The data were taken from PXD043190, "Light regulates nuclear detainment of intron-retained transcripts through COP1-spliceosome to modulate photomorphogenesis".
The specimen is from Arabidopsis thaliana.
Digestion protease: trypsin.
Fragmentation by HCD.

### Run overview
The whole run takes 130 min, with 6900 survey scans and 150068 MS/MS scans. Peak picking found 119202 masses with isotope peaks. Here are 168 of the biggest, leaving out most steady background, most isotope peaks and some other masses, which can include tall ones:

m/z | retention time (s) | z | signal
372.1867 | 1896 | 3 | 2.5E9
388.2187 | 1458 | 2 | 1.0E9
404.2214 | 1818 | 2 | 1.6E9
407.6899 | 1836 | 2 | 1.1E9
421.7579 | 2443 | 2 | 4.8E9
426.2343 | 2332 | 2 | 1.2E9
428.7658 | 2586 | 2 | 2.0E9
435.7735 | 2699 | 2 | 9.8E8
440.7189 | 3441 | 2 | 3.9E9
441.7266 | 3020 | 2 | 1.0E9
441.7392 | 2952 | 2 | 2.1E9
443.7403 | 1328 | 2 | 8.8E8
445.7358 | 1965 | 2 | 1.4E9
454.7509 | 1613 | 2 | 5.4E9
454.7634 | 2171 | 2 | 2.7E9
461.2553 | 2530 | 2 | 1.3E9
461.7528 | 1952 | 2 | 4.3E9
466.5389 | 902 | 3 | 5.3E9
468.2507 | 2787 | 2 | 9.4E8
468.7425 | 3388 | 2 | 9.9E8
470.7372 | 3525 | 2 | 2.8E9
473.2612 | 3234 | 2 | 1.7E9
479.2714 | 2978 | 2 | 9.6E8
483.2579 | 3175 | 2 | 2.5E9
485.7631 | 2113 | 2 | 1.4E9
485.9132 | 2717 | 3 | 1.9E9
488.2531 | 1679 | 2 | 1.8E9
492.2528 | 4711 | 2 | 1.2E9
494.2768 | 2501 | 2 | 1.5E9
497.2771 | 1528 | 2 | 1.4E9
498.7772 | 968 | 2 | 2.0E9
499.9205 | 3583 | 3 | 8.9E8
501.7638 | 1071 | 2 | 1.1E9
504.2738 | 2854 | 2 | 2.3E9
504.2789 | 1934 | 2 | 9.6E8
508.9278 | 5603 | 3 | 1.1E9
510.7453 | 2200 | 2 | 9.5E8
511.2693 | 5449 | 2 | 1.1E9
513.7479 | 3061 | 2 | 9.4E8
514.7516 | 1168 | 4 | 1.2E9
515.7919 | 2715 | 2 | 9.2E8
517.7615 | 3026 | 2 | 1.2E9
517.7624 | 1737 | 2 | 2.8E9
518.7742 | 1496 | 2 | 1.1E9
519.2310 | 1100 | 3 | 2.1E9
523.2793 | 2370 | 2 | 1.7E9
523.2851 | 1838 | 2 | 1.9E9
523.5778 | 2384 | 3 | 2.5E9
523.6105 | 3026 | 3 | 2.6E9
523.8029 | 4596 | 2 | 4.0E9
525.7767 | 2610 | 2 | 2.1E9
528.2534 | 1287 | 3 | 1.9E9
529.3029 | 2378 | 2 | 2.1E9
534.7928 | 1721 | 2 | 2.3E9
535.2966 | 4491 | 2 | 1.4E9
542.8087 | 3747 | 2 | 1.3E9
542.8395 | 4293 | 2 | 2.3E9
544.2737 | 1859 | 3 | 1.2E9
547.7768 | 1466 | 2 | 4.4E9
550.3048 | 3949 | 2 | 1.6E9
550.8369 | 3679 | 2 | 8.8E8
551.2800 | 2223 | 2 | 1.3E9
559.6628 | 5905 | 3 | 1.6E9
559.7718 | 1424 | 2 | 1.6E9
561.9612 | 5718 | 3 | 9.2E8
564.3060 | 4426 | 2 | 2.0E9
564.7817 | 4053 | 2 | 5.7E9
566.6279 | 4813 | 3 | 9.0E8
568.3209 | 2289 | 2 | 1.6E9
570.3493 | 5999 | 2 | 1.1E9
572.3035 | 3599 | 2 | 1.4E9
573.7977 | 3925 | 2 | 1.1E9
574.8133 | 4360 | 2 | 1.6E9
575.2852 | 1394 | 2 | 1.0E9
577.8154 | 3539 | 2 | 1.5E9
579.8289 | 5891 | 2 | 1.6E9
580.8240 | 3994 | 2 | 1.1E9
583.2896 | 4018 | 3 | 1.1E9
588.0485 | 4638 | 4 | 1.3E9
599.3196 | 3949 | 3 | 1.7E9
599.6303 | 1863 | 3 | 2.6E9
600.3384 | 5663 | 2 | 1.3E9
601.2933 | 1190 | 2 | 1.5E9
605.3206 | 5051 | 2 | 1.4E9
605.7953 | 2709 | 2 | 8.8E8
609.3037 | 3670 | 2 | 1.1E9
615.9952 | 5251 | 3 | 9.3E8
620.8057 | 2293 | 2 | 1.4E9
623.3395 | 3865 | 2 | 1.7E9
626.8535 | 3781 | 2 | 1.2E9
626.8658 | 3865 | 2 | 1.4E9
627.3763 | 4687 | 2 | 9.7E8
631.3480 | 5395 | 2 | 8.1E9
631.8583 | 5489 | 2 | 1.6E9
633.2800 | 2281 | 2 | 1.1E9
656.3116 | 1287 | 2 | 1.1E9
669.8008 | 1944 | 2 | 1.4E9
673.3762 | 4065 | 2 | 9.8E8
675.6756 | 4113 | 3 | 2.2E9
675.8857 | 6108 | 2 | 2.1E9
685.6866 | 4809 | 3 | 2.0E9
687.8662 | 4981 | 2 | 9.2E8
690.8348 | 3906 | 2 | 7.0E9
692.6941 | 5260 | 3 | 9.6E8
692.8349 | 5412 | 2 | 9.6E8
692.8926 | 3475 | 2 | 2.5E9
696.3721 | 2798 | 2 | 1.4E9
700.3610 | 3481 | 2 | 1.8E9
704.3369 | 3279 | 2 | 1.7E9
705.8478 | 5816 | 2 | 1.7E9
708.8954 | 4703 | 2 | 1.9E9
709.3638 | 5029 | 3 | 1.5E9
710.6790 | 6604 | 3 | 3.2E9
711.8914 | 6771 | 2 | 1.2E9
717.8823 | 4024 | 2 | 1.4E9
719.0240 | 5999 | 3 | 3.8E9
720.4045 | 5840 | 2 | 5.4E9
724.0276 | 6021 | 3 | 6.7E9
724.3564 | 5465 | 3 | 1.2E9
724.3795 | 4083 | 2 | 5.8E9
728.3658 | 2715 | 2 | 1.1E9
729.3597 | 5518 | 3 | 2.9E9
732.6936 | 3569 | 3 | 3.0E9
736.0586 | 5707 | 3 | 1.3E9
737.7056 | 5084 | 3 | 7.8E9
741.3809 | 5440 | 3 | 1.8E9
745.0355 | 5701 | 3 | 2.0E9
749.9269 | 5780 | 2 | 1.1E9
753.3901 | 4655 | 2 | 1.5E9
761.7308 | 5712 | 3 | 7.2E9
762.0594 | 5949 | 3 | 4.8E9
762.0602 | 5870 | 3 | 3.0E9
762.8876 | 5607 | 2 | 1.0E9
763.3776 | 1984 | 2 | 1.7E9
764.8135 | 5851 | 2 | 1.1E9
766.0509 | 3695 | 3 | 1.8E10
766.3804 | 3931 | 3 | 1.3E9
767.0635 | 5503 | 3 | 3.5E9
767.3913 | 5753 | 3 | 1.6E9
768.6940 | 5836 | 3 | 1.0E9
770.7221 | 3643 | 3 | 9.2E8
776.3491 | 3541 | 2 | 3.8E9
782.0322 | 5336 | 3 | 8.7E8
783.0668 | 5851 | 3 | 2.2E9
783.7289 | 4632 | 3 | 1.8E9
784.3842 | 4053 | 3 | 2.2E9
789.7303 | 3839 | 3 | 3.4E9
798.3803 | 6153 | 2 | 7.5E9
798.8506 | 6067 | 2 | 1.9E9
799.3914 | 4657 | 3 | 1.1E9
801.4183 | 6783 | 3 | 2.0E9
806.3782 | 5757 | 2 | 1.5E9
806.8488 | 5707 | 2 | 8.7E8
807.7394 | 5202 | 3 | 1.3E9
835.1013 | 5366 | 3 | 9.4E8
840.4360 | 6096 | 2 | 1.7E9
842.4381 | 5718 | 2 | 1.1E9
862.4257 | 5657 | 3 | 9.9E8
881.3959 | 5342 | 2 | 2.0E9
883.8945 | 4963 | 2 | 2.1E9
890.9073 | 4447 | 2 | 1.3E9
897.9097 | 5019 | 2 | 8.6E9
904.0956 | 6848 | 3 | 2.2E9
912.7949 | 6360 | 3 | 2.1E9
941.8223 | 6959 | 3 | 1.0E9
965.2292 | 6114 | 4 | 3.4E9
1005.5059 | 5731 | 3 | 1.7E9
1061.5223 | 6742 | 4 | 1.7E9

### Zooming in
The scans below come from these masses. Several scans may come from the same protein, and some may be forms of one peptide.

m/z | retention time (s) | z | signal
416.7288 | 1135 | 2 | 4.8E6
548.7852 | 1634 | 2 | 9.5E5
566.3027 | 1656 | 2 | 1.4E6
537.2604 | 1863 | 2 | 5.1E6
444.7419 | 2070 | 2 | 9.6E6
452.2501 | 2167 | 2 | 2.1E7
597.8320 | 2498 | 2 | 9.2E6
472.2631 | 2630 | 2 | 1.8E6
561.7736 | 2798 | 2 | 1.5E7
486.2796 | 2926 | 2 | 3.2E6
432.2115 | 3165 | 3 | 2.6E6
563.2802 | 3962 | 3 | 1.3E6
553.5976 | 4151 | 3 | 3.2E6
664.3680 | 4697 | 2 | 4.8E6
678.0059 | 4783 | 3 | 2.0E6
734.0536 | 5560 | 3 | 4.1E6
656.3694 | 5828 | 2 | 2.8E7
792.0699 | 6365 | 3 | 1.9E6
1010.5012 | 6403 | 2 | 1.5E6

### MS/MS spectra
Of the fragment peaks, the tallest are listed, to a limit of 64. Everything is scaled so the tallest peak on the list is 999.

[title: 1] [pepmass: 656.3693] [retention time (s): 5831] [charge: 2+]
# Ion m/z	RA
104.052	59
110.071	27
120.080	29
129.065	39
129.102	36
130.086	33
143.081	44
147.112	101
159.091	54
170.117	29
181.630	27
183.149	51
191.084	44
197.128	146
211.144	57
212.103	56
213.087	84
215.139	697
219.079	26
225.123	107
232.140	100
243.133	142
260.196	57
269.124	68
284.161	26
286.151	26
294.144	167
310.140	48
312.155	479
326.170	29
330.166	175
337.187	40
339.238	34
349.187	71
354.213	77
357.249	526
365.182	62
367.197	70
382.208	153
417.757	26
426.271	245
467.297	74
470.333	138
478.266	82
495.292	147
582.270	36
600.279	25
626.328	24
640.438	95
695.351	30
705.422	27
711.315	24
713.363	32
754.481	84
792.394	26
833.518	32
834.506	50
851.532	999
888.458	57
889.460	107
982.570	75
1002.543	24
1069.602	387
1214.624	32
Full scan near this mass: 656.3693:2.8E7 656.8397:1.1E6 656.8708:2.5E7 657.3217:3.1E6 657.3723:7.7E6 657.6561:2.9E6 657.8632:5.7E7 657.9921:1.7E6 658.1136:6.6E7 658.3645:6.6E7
Peak annotations: 104.052 is imm. M | 129.102 is y1-H2O | 130.086 is y1-NH3 | 147.112 is y1 | 183.149 is internal LP-CO | 191.084 is internal SM-CO | 211.144 is internal LP | 212.103 is internal PN | 215.139 is a2 | 219.079 is internal SM | 225.123 is b2-H2O | 243.133 is b2 | 260.196 is y2 | 269.124 is internal PNG | 312.155 is b3-H2O | 330.166 is b3 | 339.238 is y3-H2O | 357.249 is y3 | 382.208 is internal PNGL | 417.757 is y8-NH3 2+ | 426.271 is y8 2+ | 470.333 is y4 | 495.292 is internal PNGLL | 640.438 is y6 | 711.315 is b7-H2O | 754.481 is y7 | 834.506 is y8-NH3 | 851.532 is y8 | 982.570 is y9 | 1069.602 is y10
Rank 1: EISMPNGLLPLK
Posterior probability: 99%
Source protein: Uncharacterized protein (AXX17_At1g09210, A0A178W8C5)

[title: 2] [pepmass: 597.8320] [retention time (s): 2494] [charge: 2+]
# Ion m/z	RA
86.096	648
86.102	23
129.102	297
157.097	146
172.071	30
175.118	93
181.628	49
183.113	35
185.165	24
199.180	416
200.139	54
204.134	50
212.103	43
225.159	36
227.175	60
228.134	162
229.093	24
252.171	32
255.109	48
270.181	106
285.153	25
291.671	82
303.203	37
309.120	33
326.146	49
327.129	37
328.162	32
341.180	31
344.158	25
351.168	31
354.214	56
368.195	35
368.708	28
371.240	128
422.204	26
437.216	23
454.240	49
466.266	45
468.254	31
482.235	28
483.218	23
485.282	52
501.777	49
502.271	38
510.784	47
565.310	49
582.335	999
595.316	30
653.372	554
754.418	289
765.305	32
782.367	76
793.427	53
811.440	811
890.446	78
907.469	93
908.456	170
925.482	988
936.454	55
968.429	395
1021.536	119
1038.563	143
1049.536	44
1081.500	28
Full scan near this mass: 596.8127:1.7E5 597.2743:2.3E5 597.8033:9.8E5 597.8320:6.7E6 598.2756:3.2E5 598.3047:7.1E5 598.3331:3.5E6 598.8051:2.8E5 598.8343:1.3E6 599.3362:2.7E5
Peak annotations: 86.096 is imm. L/I | 129.102 is a2 | 157.097 is b2 | 172.071 is internal NG | 175.118 is y1 | 200.139 is internal IN-CO | 212.103 is internal PN | 228.134 is internal IN | 252.171 is b3-H2O | 270.181 is b3 | 285.153 is internal ING | 344.158 is internal NGTA | 354.214 is y3-NH3 | 368.708 is y7-H2O 2+ | 371.240 is y3 | 454.240 is y9-H2O 2+ | 468.254 is y4-NH3 | 485.282 is y4 | 510.784 is y10-H2O 2+ | 565.310 is y5-NH3 | 582.335 is y5 | 595.316 is b7-H2O | 653.372 is y6 | 754.418 is y7 | 793.427 is y8-H2O | 811.440 is y8 | 907.469 is y9-H2O | 908.456 is y9-NH3 | 925.482 is y9 | 1021.536 is y10-NH3 | 1038.563 is y10
Rank 1: GVINGTAPNPVR
Posterior probability: 99%
Source protein: Epimerase family protein SDR39U1 homolog, chloroplastic (GC1, Q9SJU9)
Apparently also in the isolation window: LIGESNDYVGK/2 at m/z 597.80, with 204.134 is y2 | 227.175 is b2 | 303.203 is y3 | 466.266 is y4 | 782.367 is y7 | 968.429 is y9

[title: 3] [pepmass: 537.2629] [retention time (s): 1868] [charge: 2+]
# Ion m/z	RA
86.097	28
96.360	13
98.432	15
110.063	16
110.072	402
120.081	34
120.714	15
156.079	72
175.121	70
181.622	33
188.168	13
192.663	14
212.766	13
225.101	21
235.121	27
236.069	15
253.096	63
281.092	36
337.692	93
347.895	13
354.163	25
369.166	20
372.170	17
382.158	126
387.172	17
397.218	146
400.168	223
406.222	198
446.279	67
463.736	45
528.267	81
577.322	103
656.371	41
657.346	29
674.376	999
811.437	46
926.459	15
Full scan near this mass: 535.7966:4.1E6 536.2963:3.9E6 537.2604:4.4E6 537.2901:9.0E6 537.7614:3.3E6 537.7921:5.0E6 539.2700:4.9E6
Peak annotations: 86.097 is imm. L/I | 110.072 is imm. H | 120.081 is imm. F | 175.121 is y1 | 225.101 is internal DH-CO | 235.121 is internal HP | 253.096 is internal DH | 337.692 is y6 2+ | 372.170 is a3 | 382.158 is b3-H2O | 397.218 is y7-H2O 2+ | 400.168 is b3 | 406.222 is y7 2+ | 446.279 is y4 | 463.736 is y8 2+ | 528.267 is parent-H2O 2+ | 577.322 is y5 | 656.371 is y6-H2O | 657.346 is y6-NH3 | 674.376 is y6 | 811.437 is y7 | 926.459 is y8
Rank 1: FDHPMGTIR
Posterior probability: 99%
Source protein: Zinc finger CCCH domain-containing protein 32 (At2g47850, Q84W91)

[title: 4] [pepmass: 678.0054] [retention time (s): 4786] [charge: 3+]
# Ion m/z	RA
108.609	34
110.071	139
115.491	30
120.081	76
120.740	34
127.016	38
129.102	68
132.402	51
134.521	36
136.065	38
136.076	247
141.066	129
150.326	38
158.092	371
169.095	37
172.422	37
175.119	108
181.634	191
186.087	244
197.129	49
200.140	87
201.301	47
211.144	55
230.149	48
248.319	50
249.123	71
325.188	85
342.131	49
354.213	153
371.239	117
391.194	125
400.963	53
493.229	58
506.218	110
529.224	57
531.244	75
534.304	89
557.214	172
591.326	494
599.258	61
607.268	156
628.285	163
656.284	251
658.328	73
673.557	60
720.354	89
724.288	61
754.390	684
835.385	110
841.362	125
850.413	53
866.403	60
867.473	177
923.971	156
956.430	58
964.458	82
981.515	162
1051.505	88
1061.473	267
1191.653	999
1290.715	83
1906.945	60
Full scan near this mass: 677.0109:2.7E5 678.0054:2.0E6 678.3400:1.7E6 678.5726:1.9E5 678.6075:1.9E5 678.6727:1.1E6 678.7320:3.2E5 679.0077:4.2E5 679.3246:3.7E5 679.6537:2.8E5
Peak annotations: 110.071 is imm. H | 136.076 is imm. Y | 158.092 is a2 | 175.119 is y1 | 186.087 is b2 | 197.129 is internal VP | 211.144 is internal PL | 325.188 is internal PLN | 354.213 is y3-NH3 | 371.239 is y3 | 534.304 is y4 | 591.326 is y5 | 724.288 is b8-H2O | 754.390 is y6 | 841.362 is b9 | 867.473 is y7 | 923.971 is y17 2+ | 981.515 is y8 | 1051.505 is b11 | 1191.653 is y10 | 1290.715 is y11
Rank 1: NAGGSMSHVPLNIYGYPVR
Posterior probability: 99%
Source protein: Zinc finger CCCH domain-containing protein 32 (At2g47850, Q84W91)

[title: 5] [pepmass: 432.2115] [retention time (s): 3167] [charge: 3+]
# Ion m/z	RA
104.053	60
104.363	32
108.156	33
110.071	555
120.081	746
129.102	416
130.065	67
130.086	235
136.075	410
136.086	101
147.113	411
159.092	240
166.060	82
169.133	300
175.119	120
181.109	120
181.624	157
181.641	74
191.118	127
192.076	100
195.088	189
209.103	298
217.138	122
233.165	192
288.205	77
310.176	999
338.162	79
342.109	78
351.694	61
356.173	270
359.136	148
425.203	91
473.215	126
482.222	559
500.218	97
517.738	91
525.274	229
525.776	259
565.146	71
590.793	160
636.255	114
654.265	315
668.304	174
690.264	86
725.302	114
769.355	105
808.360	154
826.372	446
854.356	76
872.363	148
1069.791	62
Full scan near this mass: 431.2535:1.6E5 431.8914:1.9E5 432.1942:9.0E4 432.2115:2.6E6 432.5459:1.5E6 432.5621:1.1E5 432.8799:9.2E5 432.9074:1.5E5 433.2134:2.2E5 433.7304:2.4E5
Peak annotations: 110.071 is imm. H | 120.081 is imm. F | 129.102 is y1-H2O | 130.086 is y1-NH3 | 136.075 is imm. Y | 147.113 is y1 | 159.092 is imm. W | 181.109 is internal AH-CO | 195.088 is internal HG | 209.103 is internal AH | 233.165 is a2 | 310.176 is y2 | 356.173 is internal FAH | 359.136 is internal WGD | 425.203 is y3 | 473.215 is y8-H2O 2+ | 482.222 is y4 | 517.738 is y9 2+ | 668.304 is y5 | 769.355 is y6 | 808.360 is y7-H2O | 826.372 is y7
Rank 1: LFAHGTWGDYK
Posterior probability: 99%
Source protein: COP9 signalosome complex subunit 7 (CSN7, Q94JU3)

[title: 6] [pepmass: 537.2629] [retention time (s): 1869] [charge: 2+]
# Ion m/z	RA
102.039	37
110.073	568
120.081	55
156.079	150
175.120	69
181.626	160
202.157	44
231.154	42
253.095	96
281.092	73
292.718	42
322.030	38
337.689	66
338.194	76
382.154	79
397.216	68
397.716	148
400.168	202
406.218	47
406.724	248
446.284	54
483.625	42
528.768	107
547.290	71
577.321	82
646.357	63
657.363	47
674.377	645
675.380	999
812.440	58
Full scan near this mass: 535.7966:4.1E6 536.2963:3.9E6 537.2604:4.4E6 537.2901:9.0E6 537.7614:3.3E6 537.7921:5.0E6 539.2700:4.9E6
Same precursor as scan 3 and at about the same time. Recurring here: scan 3's b3, y1, y4, y5, y6, y6 2+ and y7 2+.
Peak annotations: 110.073 is imm. H | 120.081 is imm. F | 175.120 is y1 | 253.095 is internal DH | 337.689 is y6 2+ | 382.154 is b3-H2O | 397.216 is y7-H2O 2+ | 400.168 is b3 | 406.218 is y7 2+ | 446.284 is y4 | 577.321 is y5 | 674.377 is y6
Rank 1: FDHPMGTIR
Posterior probability: 98%
Source protein: Zinc finger CCCH domain-containing protein 32 (At2g47850, Q84W91)

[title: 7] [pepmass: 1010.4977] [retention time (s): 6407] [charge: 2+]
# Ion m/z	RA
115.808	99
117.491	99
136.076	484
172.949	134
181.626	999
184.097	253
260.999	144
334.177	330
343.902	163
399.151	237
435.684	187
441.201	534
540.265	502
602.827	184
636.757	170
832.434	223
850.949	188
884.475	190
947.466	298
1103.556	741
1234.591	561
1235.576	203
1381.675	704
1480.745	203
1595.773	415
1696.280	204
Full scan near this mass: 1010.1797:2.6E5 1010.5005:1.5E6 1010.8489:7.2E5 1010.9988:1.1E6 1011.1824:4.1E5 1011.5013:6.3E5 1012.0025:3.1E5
Peak annotations: none made
Rank 1: not identified

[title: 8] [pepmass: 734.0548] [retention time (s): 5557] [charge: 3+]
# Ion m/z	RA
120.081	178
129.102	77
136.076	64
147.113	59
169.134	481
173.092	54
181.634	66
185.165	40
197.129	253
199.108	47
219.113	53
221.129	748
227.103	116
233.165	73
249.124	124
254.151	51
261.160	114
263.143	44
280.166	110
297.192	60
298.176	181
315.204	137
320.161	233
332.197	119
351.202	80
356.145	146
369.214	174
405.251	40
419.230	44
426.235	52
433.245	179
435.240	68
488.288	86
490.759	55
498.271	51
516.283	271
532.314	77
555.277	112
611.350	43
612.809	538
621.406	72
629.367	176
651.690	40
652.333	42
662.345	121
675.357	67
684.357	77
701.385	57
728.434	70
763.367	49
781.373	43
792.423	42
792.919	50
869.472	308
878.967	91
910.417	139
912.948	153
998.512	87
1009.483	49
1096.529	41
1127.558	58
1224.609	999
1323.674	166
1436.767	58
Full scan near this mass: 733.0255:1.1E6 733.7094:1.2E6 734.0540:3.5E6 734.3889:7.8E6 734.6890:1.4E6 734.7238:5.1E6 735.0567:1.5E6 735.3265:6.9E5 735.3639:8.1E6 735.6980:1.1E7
Peak annotations: 120.081 is imm. F | 129.102 is y1-H2O | 147.113 is y1 | 169.134 is internal PV-CO | 173.092 is internal TA | 197.129 is internal PV | 199.108 is internal PE-CO | 219.113 is internal AF | 221.129 is a2 | 227.103 is internal PE | 233.165 is internal FI-CO | 249.124 is b2 | 261.160 is internal FI | 297.192 is y3-H2O | 298.176 is y3-NH3 | 315.204 is y3 | 320.161 is internal TAF | 332.197 is internal AFI | 356.145 is internal PEE | 369.214 is internal PVTA | 419.230 is internal VTAF | 426.235 is y4-H2O | 433.245 is internal TAFI | 435.240 is y8 2+ | 490.759 is y9-H2O 2+ | 516.283 is internal PVTAF | 555.277 is y5-H2O | 612.809 is y11 2+ | 629.367 is internal PVTAFI | 652.333 is internal PEEPAK | 662.345 is y12 2+ | 684.357 is y6-NH3 | 701.385 is y6 | 792.423 is y14 2+ | 792.919 is y14 2+ iso1 | 869.472 is y8 | 878.967 is b16 2+ | 998.512 is y9 | 1127.558 is y10 | 1224.609 is y11 | 1323.674 is y12 | 1436.767 is y13
Rank 1: TFPVTAFIVPEEPAKEEPAK
Posterior probability: 98%
Source protein: Uncharacterized protein (AXX17_At1g09210, A0A178W8C5)

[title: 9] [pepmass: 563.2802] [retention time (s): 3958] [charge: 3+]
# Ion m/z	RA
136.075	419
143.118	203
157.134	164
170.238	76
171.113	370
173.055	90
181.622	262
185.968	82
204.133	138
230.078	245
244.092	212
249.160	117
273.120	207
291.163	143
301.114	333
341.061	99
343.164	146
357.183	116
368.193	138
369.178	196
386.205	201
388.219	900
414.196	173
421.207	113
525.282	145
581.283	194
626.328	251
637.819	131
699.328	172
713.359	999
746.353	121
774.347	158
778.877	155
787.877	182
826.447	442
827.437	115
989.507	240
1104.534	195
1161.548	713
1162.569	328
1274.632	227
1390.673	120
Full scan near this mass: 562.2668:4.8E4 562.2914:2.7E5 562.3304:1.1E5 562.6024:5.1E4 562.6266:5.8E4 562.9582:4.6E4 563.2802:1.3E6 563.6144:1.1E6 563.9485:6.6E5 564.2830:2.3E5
Peak annotations: 136.075 is imm. Y | 143.118 is a2 | 171.113 is b2 | 173.055 is internal GD | 204.133 is y2 | 230.078 is internal GGD | 244.092 is internal GDA | 291.163 is y3 | 301.114 is internal GGDA | 343.164 is b4 | 357.183 is y7 2+ | 386.205 is a5 | 388.219 is y4 | 414.196 is b5 | 525.282 is y5 | 581.283 is y11 2+ | 626.328 is y6 | 637.819 is y12 2+ | 699.328 is b8 | 713.359 is y7 | 778.877 is y16-H2O 2+ | 787.877 is y16 2+ | 826.447 is y8 | 989.507 is y9 | 1104.534 is y10 | 1161.548 is y11 | 1274.632 is y12
Rank 1: LGGDALGDYLSTHPSGK
Posterior probability: 99%
Source protein: Mitochondrial metalloendopeptidase OMA1 (OMA1, Q9FLI5)

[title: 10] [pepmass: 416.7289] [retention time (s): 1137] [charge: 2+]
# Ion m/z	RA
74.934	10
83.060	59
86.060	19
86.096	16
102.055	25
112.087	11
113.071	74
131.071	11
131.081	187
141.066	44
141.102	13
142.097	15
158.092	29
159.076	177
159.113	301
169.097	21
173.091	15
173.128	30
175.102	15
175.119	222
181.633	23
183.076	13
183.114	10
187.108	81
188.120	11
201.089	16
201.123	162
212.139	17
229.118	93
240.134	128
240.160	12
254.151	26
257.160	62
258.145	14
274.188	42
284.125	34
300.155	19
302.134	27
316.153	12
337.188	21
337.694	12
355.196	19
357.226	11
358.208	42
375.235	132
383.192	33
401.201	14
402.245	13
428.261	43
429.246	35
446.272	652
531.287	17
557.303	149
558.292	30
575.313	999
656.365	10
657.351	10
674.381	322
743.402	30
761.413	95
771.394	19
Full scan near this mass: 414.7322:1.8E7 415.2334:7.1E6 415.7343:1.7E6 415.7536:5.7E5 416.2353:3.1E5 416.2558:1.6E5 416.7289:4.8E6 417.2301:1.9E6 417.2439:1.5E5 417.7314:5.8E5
Peak annotations: 102.055 is imm. E | 112.087 is imm. R-NH3 | 131.081 is a2 | 141.066 is b2-H2O | 158.092 is y1-NH3 | 159.076 is b2 | 159.113 is internal SV-CO | 169.097 is internal SV-H2O | 173.091 is internal AT | 173.128 is internal TV-CO | 175.119 is y1 | 183.076 is internal EA-H2O | 183.114 is internal TV-H2O | 187.108 is internal SV | 201.089 is internal EA | 201.123 is internal TV | 229.118 is internal VE | 240.134 is b3-H2O | 257.160 is y2-NH3 | 258.145 is b3 | 274.188 is y2 | 284.125 is internal EAT-H2O | 300.155 is internal VEA | 302.134 is internal EAT | 337.694 is y6 2+ | 357.226 is y3-H2O | 358.208 is y3-NH3 | 375.235 is y3 | 401.201 is internal VEAT | 428.261 is y4-H2O | 429.246 is y4-NH3 | 446.272 is y4 | 557.303 is y5-H2O | 558.292 is y5-NH3 | 575.313 is y5 | 656.365 is y6-H2O | 657.351 is y6-NH3 | 674.381 is y6 | 743.402 is y7-H2O | 761.413 is y7
Rank 1: ASVEATVR
Posterior probability: 99%
Source protein: Zinc finger CCCH domain-containing protein 32 (At2g47850, Q84W91)

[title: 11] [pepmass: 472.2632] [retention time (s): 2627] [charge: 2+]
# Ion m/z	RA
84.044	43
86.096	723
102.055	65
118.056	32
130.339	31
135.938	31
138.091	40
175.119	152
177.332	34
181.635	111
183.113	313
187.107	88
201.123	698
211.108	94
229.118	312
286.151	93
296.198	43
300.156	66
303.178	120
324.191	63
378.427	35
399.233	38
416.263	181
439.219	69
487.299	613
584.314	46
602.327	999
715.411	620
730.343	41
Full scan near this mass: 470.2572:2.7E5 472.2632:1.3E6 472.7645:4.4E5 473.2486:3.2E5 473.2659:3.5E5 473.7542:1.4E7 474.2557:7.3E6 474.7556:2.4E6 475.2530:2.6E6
Peak annotations: 84.044 is imm. E-H2O | 86.096 is imm. L/I | 102.055 is a1 | 175.119 is y1 | 201.123 is a2 | 211.108 is b2-H2O | 229.118 is b2 | 286.151 is y2-NH3 | 300.156 is internal IDA | 303.178 is y2 | 324.191 is b3-H2O | 399.233 is y3-NH3 | 416.263 is y3 | 439.219 is b4-H2O | 487.299 is y4 | 584.314 is y5-H2O | 602.327 is y5 | 715.411 is y6
Rank 1: EVIDALQR
Posterior probability: 99%
Source protein: Mitochondrial metalloendopeptidase OMA1 (OMA1, Q9FLI5)

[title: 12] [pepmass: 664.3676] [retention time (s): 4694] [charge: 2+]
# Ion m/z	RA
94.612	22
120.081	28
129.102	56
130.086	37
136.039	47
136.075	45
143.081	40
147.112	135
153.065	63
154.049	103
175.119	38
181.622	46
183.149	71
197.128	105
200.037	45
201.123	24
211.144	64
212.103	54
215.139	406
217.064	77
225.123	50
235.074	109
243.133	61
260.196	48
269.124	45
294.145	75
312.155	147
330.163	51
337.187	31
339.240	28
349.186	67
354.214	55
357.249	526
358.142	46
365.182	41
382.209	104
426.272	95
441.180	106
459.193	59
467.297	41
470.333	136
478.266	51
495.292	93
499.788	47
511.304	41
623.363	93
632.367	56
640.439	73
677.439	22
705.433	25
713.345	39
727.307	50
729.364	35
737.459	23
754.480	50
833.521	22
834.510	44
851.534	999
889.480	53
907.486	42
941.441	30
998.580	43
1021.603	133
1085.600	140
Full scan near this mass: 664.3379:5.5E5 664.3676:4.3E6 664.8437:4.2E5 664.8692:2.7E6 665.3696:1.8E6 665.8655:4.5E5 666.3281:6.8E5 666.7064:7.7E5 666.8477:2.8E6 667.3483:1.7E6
Compared with scan 1, this peptide measures about 16.00 Da heavier. The peaks in common include that scan's y1, y2, y3, y4, y6, y7, y8 and y8 2+. Moved by the same mass: scan 1's y10 to 1085.600.
Peak annotations: 129.102 is y1-H2O | 130.086 is y1-NH3 | 147.112 is y1 | 183.149 is internal LP-CO | 201.123 is internal IS | 211.144 is internal LP | 212.103 is internal PN | 215.139 is a2 | 217.064 is internal SM(ox)-H2O | 225.123 is b2-H2O | 235.074 is internal SM(ox) | 243.133 is b2 | 260.196 is y2 | 269.124 is internal PNG | 312.155 is b3-H2O | 330.163 is b3 | 339.240 is y3-H2O | 357.249 is y3 | 382.209 is internal PNGL | 426.272 is y8 2+ | 459.193 is b4-H2O | 470.333 is y4 | 495.292 is internal PNGLL | 499.788 is y9 2+ | 632.367 is parent-CH4SO 2+ | 640.439 is y6 | 727.307 is b7-H2O | 737.459 is y7-NH3 | 754.480 is y7 | 834.510 is y8-NH3 | 851.534 is y8 | 907.486 is b9-CH4SO | 1021.603 is y10-CH4SO | 1085.600 is y10
Rank 1: EISM(ox)PNGLLPLK
Posterior probability: 99%
Source protein: Uncharacterized protein (AXX17_At1g09210, A0A178W8C5)

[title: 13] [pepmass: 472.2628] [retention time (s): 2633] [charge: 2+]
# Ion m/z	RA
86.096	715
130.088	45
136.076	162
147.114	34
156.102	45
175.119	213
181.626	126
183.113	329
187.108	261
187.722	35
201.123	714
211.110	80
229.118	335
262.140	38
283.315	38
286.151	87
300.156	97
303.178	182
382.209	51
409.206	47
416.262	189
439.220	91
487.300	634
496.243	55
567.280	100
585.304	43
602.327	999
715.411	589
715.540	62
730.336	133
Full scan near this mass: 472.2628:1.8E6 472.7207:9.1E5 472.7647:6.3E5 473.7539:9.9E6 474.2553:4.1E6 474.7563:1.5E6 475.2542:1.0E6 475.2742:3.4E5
Same precursor as scan 11 and at about the same time. The peaks in common include that scan's b2, y1, y2, y3, y4, y5 and y6.
Peak annotations: 86.096 is imm. L/I | 175.119 is y1 | 201.123 is a2 | 211.110 is b2-H2O | 229.118 is b2 | 286.151 is y2-NH3 | 300.156 is internal IDA | 303.178 is y2 | 416.262 is y3 | 439.220 is b4-H2O | 487.300 is y4 | 585.304 is y5-NH3 | 602.327 is y5 | 715.411 is y6
Rank 1: EVIDALQR
Posterior probability: 99%
Source protein: Mitochondrial metalloendopeptidase OMA1 (OMA1, Q9FLI5)

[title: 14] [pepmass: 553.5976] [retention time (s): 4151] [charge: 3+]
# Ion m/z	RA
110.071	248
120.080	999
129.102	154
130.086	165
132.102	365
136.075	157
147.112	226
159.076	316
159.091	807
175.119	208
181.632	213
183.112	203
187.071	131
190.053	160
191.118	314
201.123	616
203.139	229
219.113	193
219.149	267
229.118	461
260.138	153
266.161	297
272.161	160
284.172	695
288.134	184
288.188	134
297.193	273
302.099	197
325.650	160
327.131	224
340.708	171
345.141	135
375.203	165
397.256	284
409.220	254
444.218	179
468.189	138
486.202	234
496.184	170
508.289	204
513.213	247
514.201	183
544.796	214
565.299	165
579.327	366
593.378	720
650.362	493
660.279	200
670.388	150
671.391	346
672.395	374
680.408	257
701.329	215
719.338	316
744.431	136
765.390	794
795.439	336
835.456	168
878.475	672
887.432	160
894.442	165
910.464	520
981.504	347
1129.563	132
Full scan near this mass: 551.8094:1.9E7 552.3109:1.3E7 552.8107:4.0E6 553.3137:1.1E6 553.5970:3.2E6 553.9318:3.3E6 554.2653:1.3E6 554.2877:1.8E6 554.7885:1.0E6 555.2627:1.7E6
Peak annotations: 110.071 is imm. H | 120.080 is imm. F | 129.102 is y1-H2O | 130.086 is y1-NH3 | 147.112 is y1 | 159.091 is imm. W | 266.161 is y2-H2O | 284.172 is y2 | 297.193 is y5 2+ | 302.099 is internal ADD | 327.131 is b3-H2O | 340.708 is y6 2+ | 345.141 is b3 | 397.256 is y3 | 513.213 is b4-H2O | 593.378 is y5 | 660.279 is b5-H2O | 680.408 is y6 | 795.439 is y7 | 910.464 is y8 | 981.504 is y9
Rank 1: QDTWFADDSPVIHK
Posterior probability: 99%
Source protein: Pectin acetylesterase 10 (PAE10, Q66GM8)
Apparently also in the isolation window: EVLDAAVFSR/2 at m/z 553.79, with 175.119 is y1 | 229.118 is b2 | 409.220 is y3 | 508.289 is y4 | 579.327 is y5 | 650.362 is y6 | 765.390 is y7 | 878.475 is y8

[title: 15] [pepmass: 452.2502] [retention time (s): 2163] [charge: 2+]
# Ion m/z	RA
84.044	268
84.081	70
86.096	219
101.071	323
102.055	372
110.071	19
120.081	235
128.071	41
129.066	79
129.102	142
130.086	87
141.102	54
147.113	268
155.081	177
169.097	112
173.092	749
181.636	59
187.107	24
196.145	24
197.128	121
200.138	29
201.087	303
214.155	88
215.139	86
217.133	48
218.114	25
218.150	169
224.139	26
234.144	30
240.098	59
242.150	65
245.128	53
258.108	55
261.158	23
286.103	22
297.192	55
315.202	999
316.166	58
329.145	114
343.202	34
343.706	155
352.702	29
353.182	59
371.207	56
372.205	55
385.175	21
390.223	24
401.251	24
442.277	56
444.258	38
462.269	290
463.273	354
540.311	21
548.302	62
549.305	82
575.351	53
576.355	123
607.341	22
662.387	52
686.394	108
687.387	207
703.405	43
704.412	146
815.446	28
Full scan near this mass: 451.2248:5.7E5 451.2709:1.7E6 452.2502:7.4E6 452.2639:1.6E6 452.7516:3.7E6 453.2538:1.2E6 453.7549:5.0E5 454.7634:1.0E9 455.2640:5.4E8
Peak annotations: 84.044 is imm. E-H2O | 84.081 is imm. K-NH3 | 86.096 is imm. L/I | 101.071 is imm. Q | 102.055 is imm. E | 120.081 is imm. F | 129.102 is y1-H2O | 130.086 is y1-NH3 | 141.102 is internal PA-CO | 147.113 is y1 | 169.097 is internal PA | 173.092 is a2 | 200.138 is y2-H2O | 201.087 is b2 | 214.155 is internal QI-CO | 217.133 is internal FP-CO | 218.150 is y2 | 240.098 is internal EQ-H2O | 242.150 is internal QI | 245.128 is internal FP | 258.108 is internal EQ | 261.158 is internal IF | 297.192 is y3-H2O | 315.202 is y3 | 316.166 is internal FPA | 329.145 is b3 | 444.258 is y4-H2O | 462.269 is y4 | 575.351 is y5
Rank 1: AEQIFPAK
Posterior probability: 99%
Source protein: Epimerase family protein SDR39U1 homolog, chloroplastic (GC1, Q9SJU9)

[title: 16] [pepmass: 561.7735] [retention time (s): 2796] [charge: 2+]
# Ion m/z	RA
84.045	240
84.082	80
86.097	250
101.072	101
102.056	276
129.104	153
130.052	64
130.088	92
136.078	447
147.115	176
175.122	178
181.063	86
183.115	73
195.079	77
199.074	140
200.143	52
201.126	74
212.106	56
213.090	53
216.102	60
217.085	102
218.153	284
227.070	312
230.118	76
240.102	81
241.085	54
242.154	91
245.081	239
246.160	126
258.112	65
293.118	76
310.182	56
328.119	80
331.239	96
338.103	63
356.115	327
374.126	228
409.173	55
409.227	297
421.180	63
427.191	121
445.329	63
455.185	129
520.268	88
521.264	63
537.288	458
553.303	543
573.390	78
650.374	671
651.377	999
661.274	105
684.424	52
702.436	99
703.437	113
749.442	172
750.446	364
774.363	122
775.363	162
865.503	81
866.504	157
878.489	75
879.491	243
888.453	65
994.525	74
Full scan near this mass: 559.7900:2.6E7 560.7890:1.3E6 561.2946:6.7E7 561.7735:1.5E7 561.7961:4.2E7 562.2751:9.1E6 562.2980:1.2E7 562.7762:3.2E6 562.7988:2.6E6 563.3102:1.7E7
Peak annotations: 84.045 is imm. E-H2O | 86.097 is imm. L/I | 101.072 is imm. Q | 102.056 is a1 | 136.078 is imm. Y | 175.122 is y1 | 217.085 is a2 | 227.070 is b2-H2O | 242.154 is internal LQ | 245.081 is b2 | 246.160 is y2 | 356.115 is b3-H2O | 374.126 is b3 | 409.227 is y3 | 455.185 is b4-H2O | 537.288 is y4 | 650.374 is y5 | 749.442 is y6 | 878.489 is y7
Rank 1: EDEVLQYAR
Posterior probability: 99%
Source protein: ATP-citrate synthase alpha chain protein 1 (ACLA-1, Q9SGY2) (or a close relative)

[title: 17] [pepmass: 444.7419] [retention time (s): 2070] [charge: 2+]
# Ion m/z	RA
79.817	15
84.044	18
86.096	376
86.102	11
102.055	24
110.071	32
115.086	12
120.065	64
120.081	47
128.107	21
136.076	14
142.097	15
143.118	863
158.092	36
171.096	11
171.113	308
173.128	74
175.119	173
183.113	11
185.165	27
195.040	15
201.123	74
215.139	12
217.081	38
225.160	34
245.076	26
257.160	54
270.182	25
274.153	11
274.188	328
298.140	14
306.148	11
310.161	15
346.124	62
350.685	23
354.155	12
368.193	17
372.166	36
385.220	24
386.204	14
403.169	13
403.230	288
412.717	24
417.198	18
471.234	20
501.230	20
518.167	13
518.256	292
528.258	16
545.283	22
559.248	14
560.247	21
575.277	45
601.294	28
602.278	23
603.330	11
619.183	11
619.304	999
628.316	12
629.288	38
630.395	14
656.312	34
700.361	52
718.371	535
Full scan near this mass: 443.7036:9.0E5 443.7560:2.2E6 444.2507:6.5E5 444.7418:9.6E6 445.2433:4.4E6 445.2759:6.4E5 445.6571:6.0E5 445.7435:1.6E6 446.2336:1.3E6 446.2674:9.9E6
Peak annotations: 84.044 is imm. E-H2O | 86.096 is imm. L/I | 102.055 is imm. E | 143.118 is a2 | 158.092 is y1-NH3 | 171.113 is b2 | 173.128 is internal VT-CO | 175.119 is y1 | 183.113 is internal VT-H2O | 201.123 is internal VT | 217.081 is internal TD | 245.076 is internal DE | 257.160 is y2-NH3 | 270.182 is b3 | 274.188 is y2 | 346.124 is internal TDE | 350.685 is y6-H2O 2+ | 385.220 is y3-H2O | 386.204 is y3-NH3 | 403.230 is y3 | 501.230 is y4-NH3 | 518.256 is y4 | 601.294 is y5-H2O | 602.278 is y5-NH3 | 619.304 is y5 | 700.361 is y6-H2O | 718.371 is y6
Rank 1: GLVTDEVR
Posterior probability: 99%
Source protein: hypothetical protein (At1g56580, A0A178WAJ6)

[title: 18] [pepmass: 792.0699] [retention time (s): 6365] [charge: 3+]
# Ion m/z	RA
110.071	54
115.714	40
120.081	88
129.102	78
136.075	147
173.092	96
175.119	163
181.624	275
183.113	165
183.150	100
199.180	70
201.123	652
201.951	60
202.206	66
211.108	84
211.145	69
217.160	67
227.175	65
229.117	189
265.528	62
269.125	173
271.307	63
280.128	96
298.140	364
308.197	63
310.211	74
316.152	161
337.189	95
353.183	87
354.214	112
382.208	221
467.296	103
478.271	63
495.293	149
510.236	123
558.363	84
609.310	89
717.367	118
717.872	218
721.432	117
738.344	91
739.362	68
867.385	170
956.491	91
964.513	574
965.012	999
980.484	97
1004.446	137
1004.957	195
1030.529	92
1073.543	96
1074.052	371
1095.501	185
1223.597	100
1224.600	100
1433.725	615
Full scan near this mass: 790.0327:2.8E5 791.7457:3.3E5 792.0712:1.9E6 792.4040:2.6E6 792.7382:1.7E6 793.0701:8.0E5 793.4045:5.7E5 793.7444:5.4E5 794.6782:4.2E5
Peak annotations: 136.075 is imm. Y | 175.119 is y1 | 183.150 is internal LP-CO | 199.180 is internal LL-CO | 201.123 is a2 | 211.108 is b2-H2O | 211.145 is internal LP | 227.175 is internal LL | 229.117 is b2 | 269.125 is internal PNG | 298.140 is b3-H2O | 316.152 is b3 | 382.208 is internal PNGL | 495.293 is internal PNGLL | 510.236 is y4 | 609.310 is y5 | 717.367 is y12 2+ | 738.344 is y6 | 867.385 is y7 | 964.513 is y17 2+ | 965.012 is y17 2+ iso1 | 980.484 is y8 | 1073.543 is y19 2+ | 1095.501 is y9 | 1223.597 is y10 | 1224.600 is y10 iso1 | 1433.725 is y12
Rank 1: EVSMPNGLLPLKDIEEVGYDR
Posterior probability: 99%
Source protein: hypothetical protein (At1g56580, A0A178WAJ6)

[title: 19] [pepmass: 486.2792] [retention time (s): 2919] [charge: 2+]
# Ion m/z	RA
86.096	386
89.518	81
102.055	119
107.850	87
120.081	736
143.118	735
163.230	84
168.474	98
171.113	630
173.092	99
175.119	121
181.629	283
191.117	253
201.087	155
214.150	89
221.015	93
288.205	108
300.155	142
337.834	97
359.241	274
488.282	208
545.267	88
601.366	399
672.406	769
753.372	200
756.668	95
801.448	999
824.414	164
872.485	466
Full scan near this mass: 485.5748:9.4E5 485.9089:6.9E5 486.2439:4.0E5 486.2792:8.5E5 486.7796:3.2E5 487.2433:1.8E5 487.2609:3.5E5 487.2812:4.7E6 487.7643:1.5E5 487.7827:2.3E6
Peak annotations: 86.096 is imm. L/I | 102.055 is imm. E | 143.118 is a2 | 171.113 is b2 | 173.092 is internal AE-CO | 175.119 is y1 | 201.087 is internal AE | 300.155 is b3 | 359.241 is y3 | 488.282 is y4 | 601.366 is y5 | 672.406 is y6 | 801.448 is y7 | 872.485 is y8
Rank 1: VAEALELAR
Posterior probability: 99%
Source protein: hypothetical protein (AXX17_At3g04040, A0A178V8E6)

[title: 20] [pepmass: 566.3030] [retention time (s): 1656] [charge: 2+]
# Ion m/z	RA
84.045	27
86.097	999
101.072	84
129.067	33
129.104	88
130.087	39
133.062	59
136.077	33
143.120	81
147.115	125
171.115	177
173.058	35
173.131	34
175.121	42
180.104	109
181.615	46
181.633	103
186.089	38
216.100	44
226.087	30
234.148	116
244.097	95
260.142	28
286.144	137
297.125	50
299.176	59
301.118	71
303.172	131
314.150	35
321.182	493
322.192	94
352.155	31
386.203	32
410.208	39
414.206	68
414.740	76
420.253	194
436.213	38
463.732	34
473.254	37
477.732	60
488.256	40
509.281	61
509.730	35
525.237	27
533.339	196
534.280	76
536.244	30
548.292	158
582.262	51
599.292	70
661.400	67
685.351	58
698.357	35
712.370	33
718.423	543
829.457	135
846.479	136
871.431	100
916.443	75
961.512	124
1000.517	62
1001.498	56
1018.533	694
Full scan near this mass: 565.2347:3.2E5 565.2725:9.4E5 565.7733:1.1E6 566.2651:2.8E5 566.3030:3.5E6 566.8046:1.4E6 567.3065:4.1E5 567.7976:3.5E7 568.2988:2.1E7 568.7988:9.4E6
Peak annotations: 84.045 is imm. Q-NH3 | 86.097 is imm. L/I | 101.072 is imm. Q | 129.104 is y1-H2O | 130.087 is y1-NH3 | 143.120 is a2 | 147.115 is y1 | 171.115 is b2 | 173.058 is internal GD | 186.089 is internal QG | 216.100 is internal DQ-CO | 234.148 is y2 | 244.097 is internal DQ | 286.144 is b3 | 299.176 is internal GQL | 301.118 is internal GDQ | 303.172 is y3-H2O | 314.150 is internal QGQ | 321.182 is y3 | 414.206 is b4 | 414.740 is y8-H2O 2+ | 420.253 is y4 | 533.339 is y5 | 582.262 is b6-NH3 | 599.292 is b6 | 661.400 is y6 | 712.370 is b7 | 718.423 is y7 | 829.457 is y8-NH3 | 846.479 is y8 | 961.512 is y9 | 1000.517 is y10-H2O | 1001.498 is y10-NH3 | 1018.533 is y10
Rank 1: IGDQGQLVSSK
Posterior probability: 99%
Source protein: hypothetical protein (AT9943_LOCUS2334, A0A7G2DX04)

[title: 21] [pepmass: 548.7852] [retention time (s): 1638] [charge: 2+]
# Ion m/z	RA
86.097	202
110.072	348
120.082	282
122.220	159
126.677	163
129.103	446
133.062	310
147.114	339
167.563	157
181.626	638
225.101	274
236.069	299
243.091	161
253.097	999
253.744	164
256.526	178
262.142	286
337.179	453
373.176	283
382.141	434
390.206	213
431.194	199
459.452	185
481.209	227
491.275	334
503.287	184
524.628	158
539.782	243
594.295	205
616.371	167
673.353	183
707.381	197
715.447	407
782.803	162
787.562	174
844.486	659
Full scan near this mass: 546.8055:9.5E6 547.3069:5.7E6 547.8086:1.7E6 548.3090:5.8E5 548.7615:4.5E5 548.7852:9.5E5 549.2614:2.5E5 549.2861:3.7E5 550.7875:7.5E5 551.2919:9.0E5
Peak annotations: 86.097 is imm. L/I | 110.072 is imm. H | 129.103 is y1-H2O | 147.114 is y1 | 225.101 is a2 | 253.097 is b2 | 262.142 is y2 | 373.176 is y3-NH3 | 382.141 is b3 | 390.206 is y3 | 481.209 is b4 | 491.275 is y8 2+ | 503.287 is y4 | 539.782 is parent-H2O 2+ | 594.295 is b5 | 616.371 is y5 | 707.381 is b6 | 715.447 is y6 | 844.486 is y7
Rank 1: DHEVLLQDK
Posterior probability: 99%
Source protein: hypothetical protein (AT9943_LOCUS2334, A0A7G2DX04)

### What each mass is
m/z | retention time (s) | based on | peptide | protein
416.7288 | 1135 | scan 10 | ASVEATVR | At2g47850
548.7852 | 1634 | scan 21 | DHEVLLQDK | hypothetical protein (A0A7G2DX04)
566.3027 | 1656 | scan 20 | IGDQGQLVSSK | hypothetical protein (A0A7G2DX04)
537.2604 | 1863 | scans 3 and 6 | FDHPMGTIR | At2g47850
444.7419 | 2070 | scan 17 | GLVTDEVR | hypothetical protein (A0A178WAJ6)
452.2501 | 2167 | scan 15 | AEQIFPAK | GC1
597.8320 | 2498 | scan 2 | GVINGTAPNPVR | GC1
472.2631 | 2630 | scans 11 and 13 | EVIDALQR | OMA1
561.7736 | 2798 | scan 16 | EDEVLQYAR | ACLA-1 (or a close relative)
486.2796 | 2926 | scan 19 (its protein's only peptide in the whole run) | VAEALELAR | hypothetical protein (A0A178V8E6) (rests on one peptide)
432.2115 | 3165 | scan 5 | LFAHGTWGDYK | CSN7
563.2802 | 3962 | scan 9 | LGGDALGDYLSTHPSGK | OMA1
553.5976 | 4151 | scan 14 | QDTWFADDSPVIHK | PAE10
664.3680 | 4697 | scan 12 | EISM(ox)PNGLLPLK | Uncharacterized protein (A0A178W8C5)
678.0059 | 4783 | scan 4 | NAGGSMSHVPLNIYGYPVR | At2g47850
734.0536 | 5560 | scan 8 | TFPVTAFIVPEEPAKEEPAK | Uncharacterized protein (A0A178W8C5)
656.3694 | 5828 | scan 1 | EISMPNGLLPLK | Uncharacterized protein (A0A178W8C5)
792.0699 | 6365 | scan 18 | EVSMPNGLLPLKDIEEVGYDR | hypothetical protein (A0A178WAJ6)
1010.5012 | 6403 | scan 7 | no label | -

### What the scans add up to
- Scans 1, 8 and 12: 2 peptides of Uncharacterized protein (AXX17_At1g09210, A0A178W8C5). These scans cover residues 31-42 and 130-149 of its 179 residues.
- Scans 2 and 15: 2 peptides of Epimerase family protein SDR39U1 homolog, chloroplastic (GC1, Q9SJU9). These scans cover residues 82-89 and 268-279 of its 347 residues.
- Scans 3, 4, 6 and 10: 3 peptides of Zinc finger CCCH domain-containing protein 32 (At2g47850, Q84W91). These scans cover residues 75-82, 118-136 and 358-366 of its 468 residues.
- Scans 9, 11 and 13: 2 peptides of Mitochondrial metalloendopeptidase OMA1 (OMA1, Q9FLI5). These scans cover residues 223-230 and 436-452 of its 485 residues.
- Scans 17 and 18: 2 peptides of hypothetical protein (At1g56580, A0A178WAJ6). These scans cover residues 2-9 and 31-51 of its 166 residues.
- Scans 20 and 21: 2 peptides of hypothetical protein (AT9943_LOCUS2334, A0A7G2DX04). These scans cover residues 1171-1181 and 1313-1321 of its 1973 residues.